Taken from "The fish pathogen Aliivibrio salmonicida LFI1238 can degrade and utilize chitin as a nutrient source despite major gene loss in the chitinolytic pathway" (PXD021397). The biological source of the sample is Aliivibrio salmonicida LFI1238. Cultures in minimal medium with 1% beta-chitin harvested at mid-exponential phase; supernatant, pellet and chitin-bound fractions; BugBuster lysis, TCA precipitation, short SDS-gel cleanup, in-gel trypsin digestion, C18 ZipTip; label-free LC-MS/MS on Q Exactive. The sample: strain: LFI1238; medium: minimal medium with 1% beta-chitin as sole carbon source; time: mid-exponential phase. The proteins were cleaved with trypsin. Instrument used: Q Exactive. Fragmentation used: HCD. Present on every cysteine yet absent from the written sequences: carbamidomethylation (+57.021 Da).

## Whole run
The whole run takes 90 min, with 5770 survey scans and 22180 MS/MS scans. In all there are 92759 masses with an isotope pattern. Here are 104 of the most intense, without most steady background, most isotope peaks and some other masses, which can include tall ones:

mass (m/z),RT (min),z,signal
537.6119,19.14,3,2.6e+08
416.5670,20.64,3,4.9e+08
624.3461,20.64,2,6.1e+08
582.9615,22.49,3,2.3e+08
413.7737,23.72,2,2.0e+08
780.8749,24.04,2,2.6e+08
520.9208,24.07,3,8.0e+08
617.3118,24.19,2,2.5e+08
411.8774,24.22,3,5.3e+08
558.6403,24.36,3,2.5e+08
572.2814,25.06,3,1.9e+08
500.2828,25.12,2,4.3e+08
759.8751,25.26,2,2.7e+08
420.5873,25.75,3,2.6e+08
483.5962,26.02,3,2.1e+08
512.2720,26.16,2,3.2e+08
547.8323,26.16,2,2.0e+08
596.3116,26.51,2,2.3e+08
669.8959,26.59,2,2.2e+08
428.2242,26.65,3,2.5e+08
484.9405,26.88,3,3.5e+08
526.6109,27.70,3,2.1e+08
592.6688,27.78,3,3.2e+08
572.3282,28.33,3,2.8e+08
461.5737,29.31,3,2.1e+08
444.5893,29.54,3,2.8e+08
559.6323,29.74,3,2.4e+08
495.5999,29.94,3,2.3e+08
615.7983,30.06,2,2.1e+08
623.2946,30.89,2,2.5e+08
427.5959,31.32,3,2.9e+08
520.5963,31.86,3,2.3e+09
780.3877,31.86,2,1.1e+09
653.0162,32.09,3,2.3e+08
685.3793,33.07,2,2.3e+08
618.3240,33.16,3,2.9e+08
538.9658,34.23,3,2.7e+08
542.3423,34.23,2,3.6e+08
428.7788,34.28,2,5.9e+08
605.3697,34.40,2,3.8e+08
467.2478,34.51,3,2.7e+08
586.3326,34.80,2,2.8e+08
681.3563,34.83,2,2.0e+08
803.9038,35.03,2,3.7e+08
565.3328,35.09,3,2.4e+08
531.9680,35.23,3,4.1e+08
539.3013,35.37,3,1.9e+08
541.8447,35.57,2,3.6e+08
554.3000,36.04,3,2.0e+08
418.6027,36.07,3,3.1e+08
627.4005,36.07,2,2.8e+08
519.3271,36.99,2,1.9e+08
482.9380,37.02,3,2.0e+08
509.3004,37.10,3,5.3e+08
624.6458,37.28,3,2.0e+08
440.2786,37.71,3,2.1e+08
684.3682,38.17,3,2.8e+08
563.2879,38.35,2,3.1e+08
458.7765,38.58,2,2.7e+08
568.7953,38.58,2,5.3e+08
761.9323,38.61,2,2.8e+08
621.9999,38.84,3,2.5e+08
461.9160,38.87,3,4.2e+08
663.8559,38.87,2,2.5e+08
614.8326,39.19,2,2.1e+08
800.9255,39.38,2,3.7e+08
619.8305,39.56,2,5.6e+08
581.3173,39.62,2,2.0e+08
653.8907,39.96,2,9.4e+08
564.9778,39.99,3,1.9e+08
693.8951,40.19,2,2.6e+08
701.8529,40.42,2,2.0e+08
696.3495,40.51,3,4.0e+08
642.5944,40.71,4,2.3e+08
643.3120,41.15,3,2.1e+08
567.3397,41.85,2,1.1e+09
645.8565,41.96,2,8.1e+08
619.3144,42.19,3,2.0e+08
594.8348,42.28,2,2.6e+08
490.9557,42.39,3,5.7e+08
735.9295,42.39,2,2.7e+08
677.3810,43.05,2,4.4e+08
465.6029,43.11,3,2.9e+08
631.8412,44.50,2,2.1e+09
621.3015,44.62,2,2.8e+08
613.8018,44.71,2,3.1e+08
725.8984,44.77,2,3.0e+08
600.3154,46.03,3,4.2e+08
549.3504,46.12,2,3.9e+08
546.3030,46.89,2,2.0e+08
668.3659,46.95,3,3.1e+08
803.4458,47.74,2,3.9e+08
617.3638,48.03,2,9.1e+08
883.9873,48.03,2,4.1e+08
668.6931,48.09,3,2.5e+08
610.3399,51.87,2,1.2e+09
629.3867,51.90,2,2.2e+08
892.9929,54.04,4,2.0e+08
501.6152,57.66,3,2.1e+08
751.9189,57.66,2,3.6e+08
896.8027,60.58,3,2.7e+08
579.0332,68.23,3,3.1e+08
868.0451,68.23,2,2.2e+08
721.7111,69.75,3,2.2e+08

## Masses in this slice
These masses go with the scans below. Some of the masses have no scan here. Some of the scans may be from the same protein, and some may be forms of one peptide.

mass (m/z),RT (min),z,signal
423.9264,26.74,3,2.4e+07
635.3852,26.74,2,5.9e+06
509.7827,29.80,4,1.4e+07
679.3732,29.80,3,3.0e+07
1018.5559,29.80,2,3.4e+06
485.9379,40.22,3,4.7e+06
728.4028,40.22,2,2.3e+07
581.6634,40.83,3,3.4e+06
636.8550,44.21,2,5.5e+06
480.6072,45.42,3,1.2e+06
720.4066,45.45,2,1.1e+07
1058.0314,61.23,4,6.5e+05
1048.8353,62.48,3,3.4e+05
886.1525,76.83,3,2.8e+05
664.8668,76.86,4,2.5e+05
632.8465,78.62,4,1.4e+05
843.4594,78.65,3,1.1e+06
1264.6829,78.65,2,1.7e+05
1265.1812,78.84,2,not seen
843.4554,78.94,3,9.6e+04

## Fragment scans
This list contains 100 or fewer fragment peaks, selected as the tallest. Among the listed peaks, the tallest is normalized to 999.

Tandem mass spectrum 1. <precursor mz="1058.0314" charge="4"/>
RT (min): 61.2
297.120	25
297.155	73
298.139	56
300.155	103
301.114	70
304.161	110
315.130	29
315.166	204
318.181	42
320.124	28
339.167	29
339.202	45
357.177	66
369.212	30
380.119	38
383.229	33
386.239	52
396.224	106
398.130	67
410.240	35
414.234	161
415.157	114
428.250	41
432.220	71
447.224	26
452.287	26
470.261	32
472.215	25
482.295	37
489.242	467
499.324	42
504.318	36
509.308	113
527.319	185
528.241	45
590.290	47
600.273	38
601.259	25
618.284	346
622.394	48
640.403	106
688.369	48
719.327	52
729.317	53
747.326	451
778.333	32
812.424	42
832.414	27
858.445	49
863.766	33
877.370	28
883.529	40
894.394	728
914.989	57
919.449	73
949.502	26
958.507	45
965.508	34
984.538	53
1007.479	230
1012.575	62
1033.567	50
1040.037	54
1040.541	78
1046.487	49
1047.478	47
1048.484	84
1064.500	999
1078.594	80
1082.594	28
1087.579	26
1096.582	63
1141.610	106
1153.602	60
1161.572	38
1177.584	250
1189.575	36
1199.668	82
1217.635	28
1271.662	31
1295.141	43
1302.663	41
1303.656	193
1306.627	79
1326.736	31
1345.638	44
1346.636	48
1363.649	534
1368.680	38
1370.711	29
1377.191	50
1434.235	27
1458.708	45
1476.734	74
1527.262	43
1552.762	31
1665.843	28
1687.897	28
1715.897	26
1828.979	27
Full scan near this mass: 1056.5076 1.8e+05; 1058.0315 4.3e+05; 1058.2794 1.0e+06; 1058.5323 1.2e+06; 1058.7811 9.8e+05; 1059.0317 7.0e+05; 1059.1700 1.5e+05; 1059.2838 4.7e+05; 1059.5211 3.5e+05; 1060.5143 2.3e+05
Peaks accounted for: 304.161: y2; 432.220: y3; 489.242: y4; 618.284: y5; 747.326: y6; 894.394: y7; 1007.479: y8; 1064.500: y9; 1177.584: y10; 1306.627: y11; 1363.649: y12; 1476.734: y13; 315.166: b4; 414.234: b5; 527.319: b6; 640.403: b7; 883.529: b9; 1012.575: b10; 1141.610: b11; 1326.736: b13; 1715.897: b16; 858.445: b16(2+); 1828.979: b17; 914.989: b17(2+); 958.507: b18(2+); 1040.037: b19(2+); 1096.582: b20(2+); 1153.602: b21(2+); 1217.635: b22(2+); 1303.656: b24(2+); 1377.191: b25(2+); 472.215: y4-17; 600.273: y5-18; 601.259: y5-17; 729.317: y6-18; 877.370: y7-17; 1046.487: y9-18; 1047.478: y9-17; 1345.638: y12-18; 297.155: b4-18; 396.224: b5-18; 509.308: b6-18; 622.394: b7-18; 949.502: b18-18(2+); 1087.579: b20-18(2+); 1295.141: b24-17(2+); 1368.680: b25-17(2+); 386.239: a5; 499.324: a6; 1687.897: a16; 297.120: internal EGQ-18; 300.155: internal IGE; 301.114: internal QGD; 315.130: internal EGQ; 318.181: internal FIG; 320.124: internal GDF; 357.177: internal GELG; 415.157: internal NQGD; 447.224: internal FIGE; 1040.541: b19(2+)+i; 1346.636: y12-18+i
Match: GSVAVLIKDEEGKEM(+15.99)ILSYLNQGDFIGELGLFEEGQER [99%]

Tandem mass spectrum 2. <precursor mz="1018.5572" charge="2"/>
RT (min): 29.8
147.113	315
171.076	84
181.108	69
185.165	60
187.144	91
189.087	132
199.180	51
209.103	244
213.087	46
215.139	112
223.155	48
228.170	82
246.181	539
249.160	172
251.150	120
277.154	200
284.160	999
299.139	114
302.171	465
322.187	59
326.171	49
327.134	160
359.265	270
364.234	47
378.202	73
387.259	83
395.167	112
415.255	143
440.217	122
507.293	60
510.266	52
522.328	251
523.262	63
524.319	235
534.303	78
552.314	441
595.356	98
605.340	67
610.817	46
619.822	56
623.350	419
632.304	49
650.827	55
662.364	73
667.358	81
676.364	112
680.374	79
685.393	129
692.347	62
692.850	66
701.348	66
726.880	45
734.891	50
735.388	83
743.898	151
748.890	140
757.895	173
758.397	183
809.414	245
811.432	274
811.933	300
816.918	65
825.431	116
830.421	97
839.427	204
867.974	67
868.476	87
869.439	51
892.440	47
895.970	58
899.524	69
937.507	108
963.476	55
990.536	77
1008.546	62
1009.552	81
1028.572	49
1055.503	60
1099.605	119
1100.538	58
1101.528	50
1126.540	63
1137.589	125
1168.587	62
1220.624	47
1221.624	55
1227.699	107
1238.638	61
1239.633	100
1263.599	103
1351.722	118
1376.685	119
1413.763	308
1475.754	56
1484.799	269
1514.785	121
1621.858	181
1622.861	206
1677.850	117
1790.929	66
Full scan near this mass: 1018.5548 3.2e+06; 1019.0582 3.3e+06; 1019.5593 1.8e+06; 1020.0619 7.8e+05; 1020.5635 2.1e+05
Peaks accounted for: 147.113: y1; 246.181: y2; 359.265: y3; 522.328: y4; 685.393: y5; 899.524: y7; 1028.572: y8; 1099.605: y9; 1227.699: y10; 1413.763: y12; 1484.799: y13; 1621.858: y14; 811.432: y14(2+); 867.974: y15(2+); 189.087: b2; 302.171: b3; 415.255: b4; 552.314: b5; 623.350: b6; 680.374: b7; 809.414: b8; 937.507: b9; 1008.546: b10; 1137.589: b11; 1238.638: b12; 619.822: b12(2+); 1351.722: b13; 676.364: b13(2+); 1514.785: b14; 757.895: b14(2+); 1677.850: b15; 839.427: b15(2+); 1790.929: b16; 895.970: b16(2+); 228.170: y2-18; 171.076: b2-18; 284.160: b3-18; 534.303: b5-18; 605.340: b6-18; 662.364: b7-18; 990.536: b10-18; 1220.624: b12-18; 610.817: b12-18(2+); 667.358: b13-18(2+); 748.890: b14-18(2+); 830.421: b15-18(2+); 387.259: a4; 524.319: a5; 595.356: a6; 1009.552: precursor-18(2+); 181.108: internal HA-28; 187.144: internal TL-28; 209.103: internal HA; 215.139: internal TL; 223.155: internal IH-28; 249.160: internal LY-28; 251.150: internal IH; 277.154: internal LY; 299.139: internal YY-28; 322.187: internal IHA; 327.134: internal YY; 364.234: internal LIH; 378.202: internal TLY; 395.167: internal HAGE; 440.217: internal LYY; 758.397: b14(2+)+i; 811.933: y14(2+)+i; 868.476: y15(2+)+i; 1221.624: b12-18+i; 1622.861: y14+i
Match: STLIHAGEKAETLYYIVK [99%]

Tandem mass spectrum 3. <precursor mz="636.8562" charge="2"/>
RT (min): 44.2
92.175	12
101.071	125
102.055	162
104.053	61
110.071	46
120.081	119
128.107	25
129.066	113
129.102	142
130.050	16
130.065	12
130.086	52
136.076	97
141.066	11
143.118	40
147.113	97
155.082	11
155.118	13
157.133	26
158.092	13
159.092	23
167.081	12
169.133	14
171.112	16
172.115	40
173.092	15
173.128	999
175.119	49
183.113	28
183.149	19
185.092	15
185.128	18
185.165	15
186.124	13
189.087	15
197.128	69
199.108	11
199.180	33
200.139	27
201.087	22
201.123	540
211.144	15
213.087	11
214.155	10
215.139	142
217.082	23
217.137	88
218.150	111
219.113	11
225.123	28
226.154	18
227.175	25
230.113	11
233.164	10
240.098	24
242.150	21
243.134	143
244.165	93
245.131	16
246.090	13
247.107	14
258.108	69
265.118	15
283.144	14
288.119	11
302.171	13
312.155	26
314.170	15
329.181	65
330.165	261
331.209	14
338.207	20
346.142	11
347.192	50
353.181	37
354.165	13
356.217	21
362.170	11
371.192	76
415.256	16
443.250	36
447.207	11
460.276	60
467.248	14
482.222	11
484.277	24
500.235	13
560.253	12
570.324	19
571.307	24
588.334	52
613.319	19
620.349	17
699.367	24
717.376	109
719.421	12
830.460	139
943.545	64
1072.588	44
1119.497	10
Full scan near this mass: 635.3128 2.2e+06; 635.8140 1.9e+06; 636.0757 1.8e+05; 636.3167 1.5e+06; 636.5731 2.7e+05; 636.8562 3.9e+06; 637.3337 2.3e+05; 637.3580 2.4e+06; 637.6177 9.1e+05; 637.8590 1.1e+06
Peaks accounted for: 147.113: y1; 218.150: y2; 347.192: y3; 460.276: y4; 588.334: y5; 717.376: y6; 830.460: y7; 943.545: y8; 1072.588: y9; 201.123: b2; 330.165: b3; 443.250: b4; 129.102: y1-18; 130.086: y1-17; 200.139: y2-18; 329.181: y3-18; 570.324: y5-18; 571.307: y5-17; 699.367: y6-18; 183.113: b2-18; 312.155: b3-18; 173.128: a2; 302.171: a3; 415.256: a4; 173.092: internal EA-28; 199.180: internal IL-28; 201.087: internal EA; 214.155: internal QL-28; 215.139: internal LE-28; 225.123: internal LE-18; 227.175: internal IL; 230.113: internal EQ-28; 240.098: internal EQ-18; 242.150: internal QL; 243.134: internal LE; 258.108: internal EQ; 314.170: internal LEA; 338.207: internal LEI-18; 353.181: internal LEQ-18; 356.217: internal LEI; 371.192: internal LEQ; 484.277: internal ILEQ; 500.235: internal EQLE; 101.071: imm(Q); 102.055: imm(E)
Match: SLEILEQLEAK [99%]

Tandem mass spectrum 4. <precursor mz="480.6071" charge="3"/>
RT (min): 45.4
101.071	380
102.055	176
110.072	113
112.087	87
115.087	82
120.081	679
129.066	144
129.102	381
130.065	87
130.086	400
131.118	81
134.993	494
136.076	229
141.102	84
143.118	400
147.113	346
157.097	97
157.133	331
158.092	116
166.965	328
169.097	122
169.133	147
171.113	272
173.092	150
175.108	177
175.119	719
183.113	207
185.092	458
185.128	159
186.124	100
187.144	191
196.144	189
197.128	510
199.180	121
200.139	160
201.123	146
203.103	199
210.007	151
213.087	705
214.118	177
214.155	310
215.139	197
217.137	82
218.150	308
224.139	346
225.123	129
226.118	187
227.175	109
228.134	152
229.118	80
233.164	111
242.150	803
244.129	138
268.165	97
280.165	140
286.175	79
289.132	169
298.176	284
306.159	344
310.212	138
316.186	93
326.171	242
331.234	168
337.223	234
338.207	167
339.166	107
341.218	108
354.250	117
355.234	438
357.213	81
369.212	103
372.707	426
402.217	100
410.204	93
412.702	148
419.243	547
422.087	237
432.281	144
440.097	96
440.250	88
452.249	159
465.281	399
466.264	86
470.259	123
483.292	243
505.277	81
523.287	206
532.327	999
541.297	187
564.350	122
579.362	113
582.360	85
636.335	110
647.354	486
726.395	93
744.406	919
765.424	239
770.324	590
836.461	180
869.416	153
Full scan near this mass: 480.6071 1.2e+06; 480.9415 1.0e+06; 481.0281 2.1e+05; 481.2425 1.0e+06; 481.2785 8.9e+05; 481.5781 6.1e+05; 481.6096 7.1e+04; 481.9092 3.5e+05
Peaks accounted for: 175.119: y1; 306.159: y2; 419.243: y3; 532.327: y4; 647.354: y5; 744.406: y6; 372.707: y6(2+); 242.150: b2; 355.234: b3; 483.292: b4; 582.360: b5; 158.092: y1-17; 289.132: y2-17; 402.217: y3-17; 726.395: y6-18; 470.259: y8-18(2+); 224.139: b2-18; 225.123: b2-17; 337.223: b3-18; 338.207: b3-17; 465.281: b4-18; 466.264: b4-17; 564.350: b5-18; 101.071: a1; 214.155: a2; 326.171: internal PDI; 341.218: internal IQV; 112.087: imm(R-17)
Match: QLIQVNPDILMR [99%]

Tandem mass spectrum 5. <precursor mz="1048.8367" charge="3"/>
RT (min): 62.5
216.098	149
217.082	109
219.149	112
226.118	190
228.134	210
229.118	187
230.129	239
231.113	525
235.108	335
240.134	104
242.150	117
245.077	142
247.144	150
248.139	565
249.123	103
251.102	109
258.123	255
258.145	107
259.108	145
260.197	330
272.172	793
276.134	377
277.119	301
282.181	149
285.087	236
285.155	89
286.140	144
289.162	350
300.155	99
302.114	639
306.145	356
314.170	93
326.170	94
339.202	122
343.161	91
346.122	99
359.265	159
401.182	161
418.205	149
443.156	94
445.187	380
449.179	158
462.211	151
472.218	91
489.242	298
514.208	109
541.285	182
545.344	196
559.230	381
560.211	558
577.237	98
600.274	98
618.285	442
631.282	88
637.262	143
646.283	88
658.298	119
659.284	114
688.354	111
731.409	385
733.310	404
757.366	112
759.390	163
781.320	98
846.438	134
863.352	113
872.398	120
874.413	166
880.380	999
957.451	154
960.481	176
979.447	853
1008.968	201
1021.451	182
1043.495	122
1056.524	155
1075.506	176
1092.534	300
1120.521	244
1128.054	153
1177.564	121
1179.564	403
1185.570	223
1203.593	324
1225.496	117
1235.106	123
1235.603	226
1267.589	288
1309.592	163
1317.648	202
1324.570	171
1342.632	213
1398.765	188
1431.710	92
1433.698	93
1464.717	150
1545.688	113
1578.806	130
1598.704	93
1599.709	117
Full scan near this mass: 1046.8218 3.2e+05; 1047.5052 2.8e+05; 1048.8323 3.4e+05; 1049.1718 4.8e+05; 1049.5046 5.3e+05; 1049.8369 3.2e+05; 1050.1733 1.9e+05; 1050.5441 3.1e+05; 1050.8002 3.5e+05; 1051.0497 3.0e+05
Peaks accounted for: nothing assigned
Match: no peptide assigned

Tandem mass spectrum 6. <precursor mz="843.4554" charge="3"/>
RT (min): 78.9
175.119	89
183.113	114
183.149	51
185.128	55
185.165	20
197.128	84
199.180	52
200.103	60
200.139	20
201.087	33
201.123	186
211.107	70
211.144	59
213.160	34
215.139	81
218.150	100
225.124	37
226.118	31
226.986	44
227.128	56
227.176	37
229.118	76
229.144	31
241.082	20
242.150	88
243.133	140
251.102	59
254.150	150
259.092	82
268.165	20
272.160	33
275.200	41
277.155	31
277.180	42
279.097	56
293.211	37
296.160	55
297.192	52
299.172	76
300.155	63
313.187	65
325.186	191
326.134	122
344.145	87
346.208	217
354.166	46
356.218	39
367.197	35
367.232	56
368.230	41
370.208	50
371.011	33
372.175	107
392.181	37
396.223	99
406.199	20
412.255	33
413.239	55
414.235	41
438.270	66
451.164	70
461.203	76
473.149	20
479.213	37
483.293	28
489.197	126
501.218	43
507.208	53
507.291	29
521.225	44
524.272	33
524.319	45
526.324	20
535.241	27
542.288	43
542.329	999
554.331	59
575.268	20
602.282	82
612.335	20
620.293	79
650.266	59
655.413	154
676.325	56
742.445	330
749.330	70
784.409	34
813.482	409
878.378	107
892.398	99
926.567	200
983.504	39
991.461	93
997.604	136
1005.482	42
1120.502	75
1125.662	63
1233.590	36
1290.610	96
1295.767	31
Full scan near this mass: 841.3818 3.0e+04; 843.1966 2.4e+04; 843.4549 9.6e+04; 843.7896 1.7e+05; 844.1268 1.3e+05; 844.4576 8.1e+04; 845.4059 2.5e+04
Peaks accounted for: 218.150: y2; 346.208: y4; 542.329: y6; 655.413: y7; 742.445: y8; 813.482: y9; 926.567: y10; 997.604: y11; 1125.662: y12; 1295.767: y14; 229.118: b2; 344.145: b3; 507.208: b4; 620.293: b5; 749.330: b6; 878.378: b7; 991.461: b8; 1120.502: b9; 1233.590: b10; 1290.610: b11; 200.139: y2-18; 272.160: y3-17; 554.331: y12-18(2+); 211.107: b2-18; 326.134: b3-18; 489.197: b4-18; 602.282: b5-18; 201.123: a2; 479.213: a4; 183.149: internal IP-28; 185.128: internal AL; 197.128: internal PV; 200.103: internal QA; 211.144: internal IP; 215.139: internal LE-28; 225.124: internal LE-18; 241.082: internal EE-18; 242.150: internal IQ; 243.133: internal LE; 251.102: internal DY-28; 254.150: internal PVG; 259.092: internal EE; 277.155: internal YL; 279.097: internal DY; 299.172: internal GIQ; 300.155: internal ELG; 313.187: internal IQA; 325.186: internal PVGA; 354.166: internal LEE-18; 356.218: internal IEL; 367.232: internal IPVG; 370.208: internal GIQA; 372.175: internal LEE; 392.181: internal DYL; 396.223: internal PVGAA; 406.199: internal YLE; 412.255: internal LGIQ; 413.239: internal IELG; 501.218: internal EEIE; 521.225: internal DYLE; 535.241: internal YLEE
Match: EVDYLEEIELGIQALASIPVGAAK [99%]

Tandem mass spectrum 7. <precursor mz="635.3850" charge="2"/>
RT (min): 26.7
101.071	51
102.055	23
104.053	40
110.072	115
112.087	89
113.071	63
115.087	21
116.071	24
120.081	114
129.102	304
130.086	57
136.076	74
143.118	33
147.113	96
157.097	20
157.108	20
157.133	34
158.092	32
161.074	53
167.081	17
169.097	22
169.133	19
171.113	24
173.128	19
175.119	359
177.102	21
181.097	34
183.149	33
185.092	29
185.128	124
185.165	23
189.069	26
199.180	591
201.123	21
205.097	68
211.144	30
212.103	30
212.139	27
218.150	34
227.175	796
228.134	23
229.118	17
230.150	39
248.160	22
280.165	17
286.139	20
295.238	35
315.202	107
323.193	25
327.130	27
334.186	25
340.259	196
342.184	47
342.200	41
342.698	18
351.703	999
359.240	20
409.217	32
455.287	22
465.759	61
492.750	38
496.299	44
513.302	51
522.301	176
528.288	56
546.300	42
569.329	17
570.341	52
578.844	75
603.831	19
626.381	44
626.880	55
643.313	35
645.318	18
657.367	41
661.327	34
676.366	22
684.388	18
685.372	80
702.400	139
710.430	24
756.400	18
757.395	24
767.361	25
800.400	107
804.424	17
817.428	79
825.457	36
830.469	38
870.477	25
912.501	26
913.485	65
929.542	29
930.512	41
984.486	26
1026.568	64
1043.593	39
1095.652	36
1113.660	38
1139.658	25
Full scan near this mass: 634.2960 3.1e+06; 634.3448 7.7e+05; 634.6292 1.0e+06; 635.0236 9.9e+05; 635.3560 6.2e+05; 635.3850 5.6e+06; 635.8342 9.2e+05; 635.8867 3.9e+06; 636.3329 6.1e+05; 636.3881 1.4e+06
Peaks accounted for: 175.119: y1; 323.193: y6(2+); 702.400: y7; 351.703: y7(2+); 817.428: y8; 409.217: y8(2+); 930.512: y9; 465.759: y9(2+); 1043.593: y10; 522.301: y10(2+); 578.844: y11(2+); 227.175: b2; 340.259: b3; 1095.652: b11; 157.108: y1-18; 158.092: y1-17; 570.341: y5-18; 684.388: y7-18; 685.372: y7-17; 342.698: y7-18(2+); 800.400: y8-17; 912.501: y9-18; 913.485: y9-17; 1026.568: y10-17; 1139.658: y11-17; 199.180: a2; 626.381: precursor-18(2+); 173.128: internal SL-28; 201.123: internal SL; 229.118: internal ID; 286.139: internal IDG; 342.200: internal LID; 455.287: internal LLID; 112.087: imm(R-17); 626.880: precursor-18(2+)+i
Match: ILLIDGGGSLRR [99%]

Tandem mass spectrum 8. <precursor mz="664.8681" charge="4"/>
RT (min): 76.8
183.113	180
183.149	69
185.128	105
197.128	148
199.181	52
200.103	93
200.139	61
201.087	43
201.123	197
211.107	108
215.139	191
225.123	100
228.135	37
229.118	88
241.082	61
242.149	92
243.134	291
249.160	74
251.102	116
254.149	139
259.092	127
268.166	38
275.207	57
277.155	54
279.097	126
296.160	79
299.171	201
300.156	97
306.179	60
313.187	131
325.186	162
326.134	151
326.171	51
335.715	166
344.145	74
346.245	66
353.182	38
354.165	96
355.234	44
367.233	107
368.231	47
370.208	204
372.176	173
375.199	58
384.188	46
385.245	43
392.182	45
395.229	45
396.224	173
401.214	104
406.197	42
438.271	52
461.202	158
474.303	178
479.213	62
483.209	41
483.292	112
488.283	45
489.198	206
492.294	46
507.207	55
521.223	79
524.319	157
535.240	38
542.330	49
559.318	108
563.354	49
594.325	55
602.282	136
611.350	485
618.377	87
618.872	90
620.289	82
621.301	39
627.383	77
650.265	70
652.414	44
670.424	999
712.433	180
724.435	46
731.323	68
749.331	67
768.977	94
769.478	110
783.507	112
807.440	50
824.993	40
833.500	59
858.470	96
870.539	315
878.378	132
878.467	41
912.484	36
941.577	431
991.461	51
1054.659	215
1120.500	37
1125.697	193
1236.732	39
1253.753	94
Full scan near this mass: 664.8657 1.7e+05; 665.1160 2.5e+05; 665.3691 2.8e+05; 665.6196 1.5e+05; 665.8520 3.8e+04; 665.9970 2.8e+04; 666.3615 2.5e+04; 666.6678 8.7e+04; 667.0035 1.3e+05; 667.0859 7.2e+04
Compared with scan 6, this peptide measures about 128.10 Da heavier. Shared peaks include that scan's b2, b3, b4, b5, b6, b7, b8 and b9. Moved by the same mass: scan 6's y2 to 346.245 (y3 here), y4 to 474.303 (y5 here), y6 to 670.424 (y7 here), y7 to 783.507 (y8 here), y8 to 870.539 (y9 here).
Peaks accounted for: 275.207: y2; 346.245: y3; 474.303: y5; 670.424: y7; 335.715: y7(2+); 783.507: y8; 870.539: y9; 941.577: y10; 1054.659: y11; 1125.697: y12; 563.354: y12(2+); 1253.753: y13; 627.383: y13(2+); 712.433: y15(2+); 768.977: y16(2+); 833.500: y17(2+); 229.118: b2; 344.145: b3; 507.207: b4; 620.289: b5; 749.331: b6; 878.378: b7; 991.461: b8; 1120.500: b9; 1236.732: y13-17; 618.377: y13-18(2+); 618.872: y13-17(2+); 211.107: b2-18; 326.134: b3-18; 489.198: b4-18; 602.282: b5-18; 731.323: b6-18; 201.123: a2; 479.213: a4; 185.128: internal AL; 197.128: internal PV; 200.103: internal QA; 200.139: internal AK; 215.139: internal LE-28; 225.123: internal LE-18; 228.135: internal VGA; 241.082: internal EE-18; 242.149: internal IQ; 243.134: internal LE; 249.160: internal YL-28; 251.102: internal DY-28; 254.149: internal PVG; 259.092: internal EE; 277.155: internal YL; 279.097: internal DY; 299.171: internal GIQ; 300.156: internal ELG; 313.187: internal IQA; 325.186: internal PVGA; 354.165: internal LEE-18; 367.233: internal IPVG; 370.208: internal GIQA; 372.176: internal LEE; 385.245: internal LASI; 392.182: internal DYL; 396.224: internal PVGAA; 406.197: internal YLE; 521.223: internal DYLE; 524.319: internal PVGAAK; 535.240: internal YLEE; 769.478: y16(2+)+i
Match: EVDYLEEIELGIQALASIPVGAAKK [99%]

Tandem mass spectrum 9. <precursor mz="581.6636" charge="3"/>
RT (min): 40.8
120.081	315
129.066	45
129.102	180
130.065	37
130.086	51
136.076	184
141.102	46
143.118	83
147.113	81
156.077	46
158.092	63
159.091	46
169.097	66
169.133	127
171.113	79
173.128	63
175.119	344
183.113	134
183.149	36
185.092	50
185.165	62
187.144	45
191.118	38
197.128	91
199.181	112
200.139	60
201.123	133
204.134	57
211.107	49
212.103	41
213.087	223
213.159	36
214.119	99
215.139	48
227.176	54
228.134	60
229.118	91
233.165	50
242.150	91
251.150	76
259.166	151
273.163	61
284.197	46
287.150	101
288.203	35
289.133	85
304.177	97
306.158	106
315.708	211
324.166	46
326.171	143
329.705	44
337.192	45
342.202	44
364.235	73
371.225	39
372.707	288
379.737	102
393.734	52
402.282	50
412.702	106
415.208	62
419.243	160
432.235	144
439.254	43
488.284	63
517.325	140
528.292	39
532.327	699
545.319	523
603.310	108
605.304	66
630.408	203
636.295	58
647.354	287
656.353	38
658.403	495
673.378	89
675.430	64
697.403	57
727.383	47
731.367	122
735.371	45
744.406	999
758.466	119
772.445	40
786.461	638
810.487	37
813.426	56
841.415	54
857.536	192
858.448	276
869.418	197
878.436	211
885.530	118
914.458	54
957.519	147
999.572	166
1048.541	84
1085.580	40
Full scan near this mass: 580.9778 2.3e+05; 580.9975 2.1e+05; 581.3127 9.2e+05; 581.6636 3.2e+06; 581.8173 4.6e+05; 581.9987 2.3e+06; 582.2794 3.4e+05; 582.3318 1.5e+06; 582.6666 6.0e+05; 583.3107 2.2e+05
Relative to scan 4, the neutral mass is about 303.17 Da heavier. Recurring here: that scan's y1, y2, y3, y4, y5, y6 and y6(2+). Moved by the same mass: that scan's b2 to 545.319 (b4 here), b3 to 658.403 (b5 here), b4 to 786.461 (b6 here), b5 to 885.530 (b7 here).
Peaks accounted for: 175.119: y1; 306.158: y2; 419.243: y3; 532.327: y4; 647.354: y5; 744.406: y6; 372.707: y6(2+); 858.448: y7; 957.519: y8; 1085.580: y9; 304.177: b2; 432.235: b3; 545.319: b4; 273.163: b4(2+); 658.403: b5; 329.705: b5(2+); 786.461: b6; 393.734: b6(2+); 885.530: b7; 999.572: b8; 158.092: y1-17; 289.133: y2-17; 727.383: y6-17; 841.415: y7-17; 287.150: b2-17; 415.208: b3-17; 528.292: b4-17; 517.325: a4; 630.408: a5; 758.466: a6; 857.536: a7; 185.092: internal PD-28; 199.181: internal LI-28; 200.139: internal QV-28; 201.123: internal DI-28; 212.103: internal NP; 213.087: internal PD; 214.119: internal VN; 227.176: internal LI; 228.134: internal QV; 229.118: internal DI; 242.150: internal QL; 326.171: internal PDI; 342.202: internal DIL; 439.254: internal PDIL; 120.081: imm(F)
Match: FRQLIQVNPDILMR [99%]

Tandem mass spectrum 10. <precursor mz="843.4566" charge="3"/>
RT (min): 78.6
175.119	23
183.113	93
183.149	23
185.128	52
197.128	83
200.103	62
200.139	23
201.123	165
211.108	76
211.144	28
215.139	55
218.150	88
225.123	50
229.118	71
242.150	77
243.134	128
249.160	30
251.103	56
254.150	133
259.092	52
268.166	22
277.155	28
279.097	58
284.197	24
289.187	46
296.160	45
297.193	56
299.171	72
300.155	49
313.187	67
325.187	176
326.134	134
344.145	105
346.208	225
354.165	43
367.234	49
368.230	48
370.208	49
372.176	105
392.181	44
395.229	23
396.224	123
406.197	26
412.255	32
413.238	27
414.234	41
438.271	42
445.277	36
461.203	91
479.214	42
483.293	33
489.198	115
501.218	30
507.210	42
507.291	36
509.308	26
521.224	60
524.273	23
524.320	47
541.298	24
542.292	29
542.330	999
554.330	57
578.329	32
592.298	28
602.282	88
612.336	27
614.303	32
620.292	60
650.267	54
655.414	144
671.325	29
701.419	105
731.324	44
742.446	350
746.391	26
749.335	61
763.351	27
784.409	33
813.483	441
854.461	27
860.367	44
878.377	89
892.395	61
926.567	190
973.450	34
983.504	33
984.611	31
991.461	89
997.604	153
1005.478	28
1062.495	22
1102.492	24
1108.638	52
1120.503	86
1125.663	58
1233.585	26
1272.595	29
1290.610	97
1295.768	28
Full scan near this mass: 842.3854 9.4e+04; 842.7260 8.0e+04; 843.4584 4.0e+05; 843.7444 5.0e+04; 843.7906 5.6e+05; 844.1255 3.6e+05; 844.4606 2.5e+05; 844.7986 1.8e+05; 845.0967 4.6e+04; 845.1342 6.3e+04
Same precursor as scan 6 and at about the same time. The peaks in common include scan 6's y6, y7, y8, y9, y10, y11, y12 and y14.
Peaks accounted for: 218.150: y2; 289.187: y3; 346.208: y4; 445.277: y5; 542.330: y6; 655.414: y7; 742.446: y8; 813.483: y9; 926.567: y10; 997.604: y11; 1125.663: y12; 1295.768: y14; 229.118: b2; 344.145: b3; 507.210: b4; 620.292: b5; 749.335: b6; 878.377: b7; 991.461: b8; 1120.503: b9; 1233.585: b10; 1290.610: b11; 200.139: y2-18; 1108.638: y12-17; 554.330: y12-18(2+); 211.108: b2-18; 326.134: b3-18; 489.198: b4-18; 602.282: b5-18; 731.324: b6-18; 860.367: b7-18; 973.450: b8-18; 1102.492: b9-18; 1272.595: b11-18; 201.123: a2; 479.214: a4; 592.298: a5; 183.149: internal IP-28; 185.128: internal AL; 197.128: internal PV; 200.103: internal QA; 211.144: internal IP; 215.139: internal LE-28; 225.123: internal LE-18; 242.150: internal IQ; 243.134: internal LE; 249.160: internal YL-28; 251.103: internal DY-28; 254.150: internal PVG; 259.092: internal EE; 277.155: internal YL; 279.097: internal DY; 284.197: internal LGI; 299.171: internal GIQ; 300.155: internal ELG; 313.187: internal IQA; 325.187: internal PVGA; 354.165: internal LEE-18; 367.234: internal IPVG; 370.208: internal GIQA; 372.176: internal LEE; 392.181: internal DYL; 396.224: internal PVGAA; 406.197: internal YLE; 412.255: internal LGIQ; 413.238: internal IELG; 501.218: internal EEIE; 521.224: internal DYLE
Match: EVDYLEEIELGIQALASIPVGAAK [99%]

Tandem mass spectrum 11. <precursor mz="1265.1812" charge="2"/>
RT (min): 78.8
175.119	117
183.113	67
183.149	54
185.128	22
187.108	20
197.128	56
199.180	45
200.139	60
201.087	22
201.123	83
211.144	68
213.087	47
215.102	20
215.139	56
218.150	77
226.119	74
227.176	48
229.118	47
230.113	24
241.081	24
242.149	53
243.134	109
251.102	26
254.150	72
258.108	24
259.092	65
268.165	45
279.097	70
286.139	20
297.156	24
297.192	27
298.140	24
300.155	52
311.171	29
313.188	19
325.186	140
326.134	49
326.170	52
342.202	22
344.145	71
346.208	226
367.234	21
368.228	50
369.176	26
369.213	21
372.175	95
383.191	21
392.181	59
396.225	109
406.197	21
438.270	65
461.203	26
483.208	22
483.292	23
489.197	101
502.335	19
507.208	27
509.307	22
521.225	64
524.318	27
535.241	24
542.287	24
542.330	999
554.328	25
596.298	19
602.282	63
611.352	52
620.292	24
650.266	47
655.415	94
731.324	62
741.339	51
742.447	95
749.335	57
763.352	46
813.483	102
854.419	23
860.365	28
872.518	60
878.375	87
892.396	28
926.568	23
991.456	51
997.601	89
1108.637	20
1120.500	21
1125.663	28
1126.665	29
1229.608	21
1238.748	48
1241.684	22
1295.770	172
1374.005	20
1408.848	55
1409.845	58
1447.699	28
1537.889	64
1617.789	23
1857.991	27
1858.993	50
Peaks accounted for: 218.150: y2; 346.208: y4; 542.330: y6; 655.415: y7; 742.447: y8; 813.483: y9; 926.568: y10; 997.601: y11; 1125.663: y12; 1238.748: y13; 1295.770: y14; 1408.848: y15; 1537.889: y16; 229.118: b2; 344.145: b3; 507.208: b4; 620.292: b5; 749.335: b6; 878.375: b7; 991.456: b8; 1120.500: b9; 200.139: y2-18; 1108.637: y12-17; 554.328: y12-18(2+); 326.134: b3-18; 489.197: b4-18; 602.282: b5-18; 731.324: b6-18; 860.365: b7-18; 201.123: a2; 183.149: internal IP-28; 185.128: internal AL; 187.108: internal VD-28; 197.128: internal PV; 211.144: internal IP; 215.102: internal VD; 215.139: internal LE-28; 241.081: internal EE-18; 242.149: internal IQ; 243.134: internal LE; 251.102: internal DY-28; 254.150: internal PVG; 259.092: internal EE; 279.097: internal DY; 300.155: internal ELG; 313.188: internal IQA; 325.186: internal PVGA; 367.234: internal IPVG; 369.213: internal ASIP; 372.175: internal LEE; 392.181: internal DYL; 396.225: internal PVGAA; 406.197: internal YLE; 521.225: internal DYLE; 535.241: internal YLEE; 1126.665: y12+i; 1409.845: y15+i
Match: EVDYLEEIELGIQALASIPVGAAK picked at isotope +1 [99%]

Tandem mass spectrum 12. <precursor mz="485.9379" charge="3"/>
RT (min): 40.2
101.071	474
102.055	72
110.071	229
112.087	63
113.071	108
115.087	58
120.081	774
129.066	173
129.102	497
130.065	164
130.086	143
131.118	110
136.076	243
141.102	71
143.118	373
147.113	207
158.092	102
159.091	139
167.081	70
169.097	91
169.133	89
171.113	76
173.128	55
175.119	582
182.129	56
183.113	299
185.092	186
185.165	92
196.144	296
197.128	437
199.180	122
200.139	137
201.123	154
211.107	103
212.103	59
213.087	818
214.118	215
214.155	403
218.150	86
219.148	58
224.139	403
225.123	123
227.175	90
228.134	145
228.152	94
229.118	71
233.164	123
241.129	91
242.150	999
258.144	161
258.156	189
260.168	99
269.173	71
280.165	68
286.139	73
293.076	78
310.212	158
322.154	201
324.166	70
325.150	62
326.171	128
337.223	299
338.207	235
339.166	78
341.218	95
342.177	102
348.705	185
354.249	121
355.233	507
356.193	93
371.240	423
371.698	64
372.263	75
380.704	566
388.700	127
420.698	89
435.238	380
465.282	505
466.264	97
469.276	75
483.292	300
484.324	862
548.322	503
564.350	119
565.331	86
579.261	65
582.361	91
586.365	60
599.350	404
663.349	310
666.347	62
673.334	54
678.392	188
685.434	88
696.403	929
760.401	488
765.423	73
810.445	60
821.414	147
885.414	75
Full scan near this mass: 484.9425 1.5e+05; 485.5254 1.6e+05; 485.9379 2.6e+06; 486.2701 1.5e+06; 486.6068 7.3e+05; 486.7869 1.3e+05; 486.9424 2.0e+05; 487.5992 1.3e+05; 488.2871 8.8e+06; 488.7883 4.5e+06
Against scan 4, this peptide measures about 15.99 Da heavier. The peaks in common include that scan's b2, b3, b4, b5 and y1. Shifted by that mass: scan 4's y2 to 322.154, y3 to 435.238, y4 to 548.322, y5 to 663.349, y6 to 760.401.
Peaks accounted for: 175.119: y1; 322.154: y2; 435.238: y3; 548.322: y4; 663.349: y5; 760.401: y6; 380.704: y6(2+); 242.150: b2; 355.233: b3; 483.292: b4; 582.361: b5; 696.403: b6; 158.092: y1-17; 258.156: y2-64; 371.240: y3-64; 484.324: y4-64; 599.350: y5-64; 348.705: y6-64(2+); 371.698: y6-18(2+); 810.445: y7-64; 224.139: b2-18; 225.123: b2-17; 337.223: b3-18; 338.207: b3-17; 465.282: b4-18; 466.264: b4-17; 564.350: b5-18; 565.331: b5-17; 678.392: b6-18; 101.071: a1; 214.155: a2; 185.092: internal PD-28; 199.180: internal LI-28; 200.139: internal QV-28; 201.123: internal DI-28; 212.103: internal NP; 213.087: internal PD; 214.118: internal VN; 227.175: internal LI; 228.134: internal QV; 229.118: internal DI; 326.171: internal PDI; 341.218: internal IQV; 342.177: internal QVN; 112.087: imm(R-17)
Match: QLIQVNPDILM(+15.99)R [99%]

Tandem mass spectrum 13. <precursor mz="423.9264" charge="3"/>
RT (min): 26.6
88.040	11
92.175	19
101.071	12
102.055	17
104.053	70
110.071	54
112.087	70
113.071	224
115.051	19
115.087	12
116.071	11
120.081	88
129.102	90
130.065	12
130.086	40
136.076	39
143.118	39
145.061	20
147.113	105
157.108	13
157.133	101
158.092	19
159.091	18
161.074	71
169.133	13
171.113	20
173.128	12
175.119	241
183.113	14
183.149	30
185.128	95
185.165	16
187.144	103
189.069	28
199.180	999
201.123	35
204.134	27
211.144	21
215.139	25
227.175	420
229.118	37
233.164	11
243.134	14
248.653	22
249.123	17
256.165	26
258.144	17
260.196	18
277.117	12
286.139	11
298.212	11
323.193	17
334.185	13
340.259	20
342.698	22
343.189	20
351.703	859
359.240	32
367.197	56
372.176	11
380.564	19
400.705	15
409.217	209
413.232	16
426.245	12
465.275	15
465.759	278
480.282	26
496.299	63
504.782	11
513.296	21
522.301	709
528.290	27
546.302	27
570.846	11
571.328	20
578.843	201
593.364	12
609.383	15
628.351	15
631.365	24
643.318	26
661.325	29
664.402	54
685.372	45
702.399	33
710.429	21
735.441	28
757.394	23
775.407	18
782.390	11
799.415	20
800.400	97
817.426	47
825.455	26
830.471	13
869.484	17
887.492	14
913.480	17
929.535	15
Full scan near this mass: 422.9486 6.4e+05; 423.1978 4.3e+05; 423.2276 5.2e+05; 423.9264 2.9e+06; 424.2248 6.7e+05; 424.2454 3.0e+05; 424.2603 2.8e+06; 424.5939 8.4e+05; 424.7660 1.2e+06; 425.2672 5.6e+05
Same neutral mass as scan 7, in a different charge state and at about the same time. The peaks in common include that scan's y6(2+), y7, y7(2+), y8, y8(2+), y9(2+), y10(2+) and y11(2+).
Peaks accounted for: 175.119: y1; 323.193: y6(2+); 702.399: y7; 351.703: y7(2+); 817.426: y8; 409.217: y8(2+); 465.759: y9(2+); 522.301: y10(2+); 578.843: y11(2+); 227.175: b2; 340.259: b3; 157.108: y1-18; 158.092: y1-17; 571.328: y5-17; 628.351: y6-17; 685.372: y7-17; 342.698: y7-18(2+); 343.189: y7-17(2+); 799.415: y8-18; 800.400: y8-17; 400.705: y8-17(2+); 913.480: y9-17; 513.296: y10-18(2+); 664.402: b7-18; 199.180: a2; 115.051: internal GG; 145.061: internal GS; 173.128: internal SL-28; 183.113: internal SL-18; 201.123: internal SL; 229.118: internal ID; 258.144: internal GSL; 286.139: internal IDG; 88.040: imm(D); 112.087: imm(R-17)
Match: ILLIDGGGSLRR [99%]

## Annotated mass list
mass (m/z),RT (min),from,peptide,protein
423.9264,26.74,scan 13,ILLIDGGGSLRR,rraA
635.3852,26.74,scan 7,ILLIDGGGSLRR,rraA
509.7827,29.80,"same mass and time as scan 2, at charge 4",STLIHAGEKAETLYYIVK,crp
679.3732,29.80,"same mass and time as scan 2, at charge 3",STLIHAGEKAETLYYIVK,crp
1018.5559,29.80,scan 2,STLIHAGEKAETLYYIVK,crp
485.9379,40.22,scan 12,QLIQVNPDILM(+15.99)R,crp
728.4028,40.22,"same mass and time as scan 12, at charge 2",QLIQVNPDILM(+15.99)R,crp
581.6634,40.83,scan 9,FRQLIQVNPDILMR,crp
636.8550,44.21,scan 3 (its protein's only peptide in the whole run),SLEILEQLEAK,zapB (rests on one peptide)
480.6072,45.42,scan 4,QLIQVNPDILMR,crp
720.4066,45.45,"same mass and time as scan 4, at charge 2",QLIQVNPDILMR,crp
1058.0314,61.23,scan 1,GSVAVLIKDEEGKEM(+15.99)ILSYLNQGDFIGELGLFEEGQER,crp
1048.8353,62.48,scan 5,no label,-
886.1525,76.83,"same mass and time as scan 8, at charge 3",EVDYLEEIELGIQALASIPVGAAKK,rraA
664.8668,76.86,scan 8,EVDYLEEIELGIQALASIPVGAAKK,rraA
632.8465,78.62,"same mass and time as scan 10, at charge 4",EVDYLEEIELGIQALASIPVGAAK,rraA
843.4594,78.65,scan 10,EVDYLEEIELGIQALASIPVGAAK,rraA
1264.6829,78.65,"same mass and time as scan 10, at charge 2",EVDYLEEIELGIQALASIPVGAAK,rraA
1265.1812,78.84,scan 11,EVDYLEEIELGIQALASIPVGAAK picked at isotope +1,rraA
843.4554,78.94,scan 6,EVDYLEEIELGIQALASIPVGAAK,rraA

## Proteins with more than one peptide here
- Scans 1, 2, 4, 9 and 12: 4 peptides of Cyclic AMP receptor protein (crp, B6EML7). These scans cover residues 28-83 and 103-116 of its 210 residues.
- Scans 6, 7, 8, 10, 11 and 13: 3 peptides of Regulator of ribonuclease activity A (rraA, B6EPM3). These scans cover residues 60-71 and 98-122 of its 165 residues.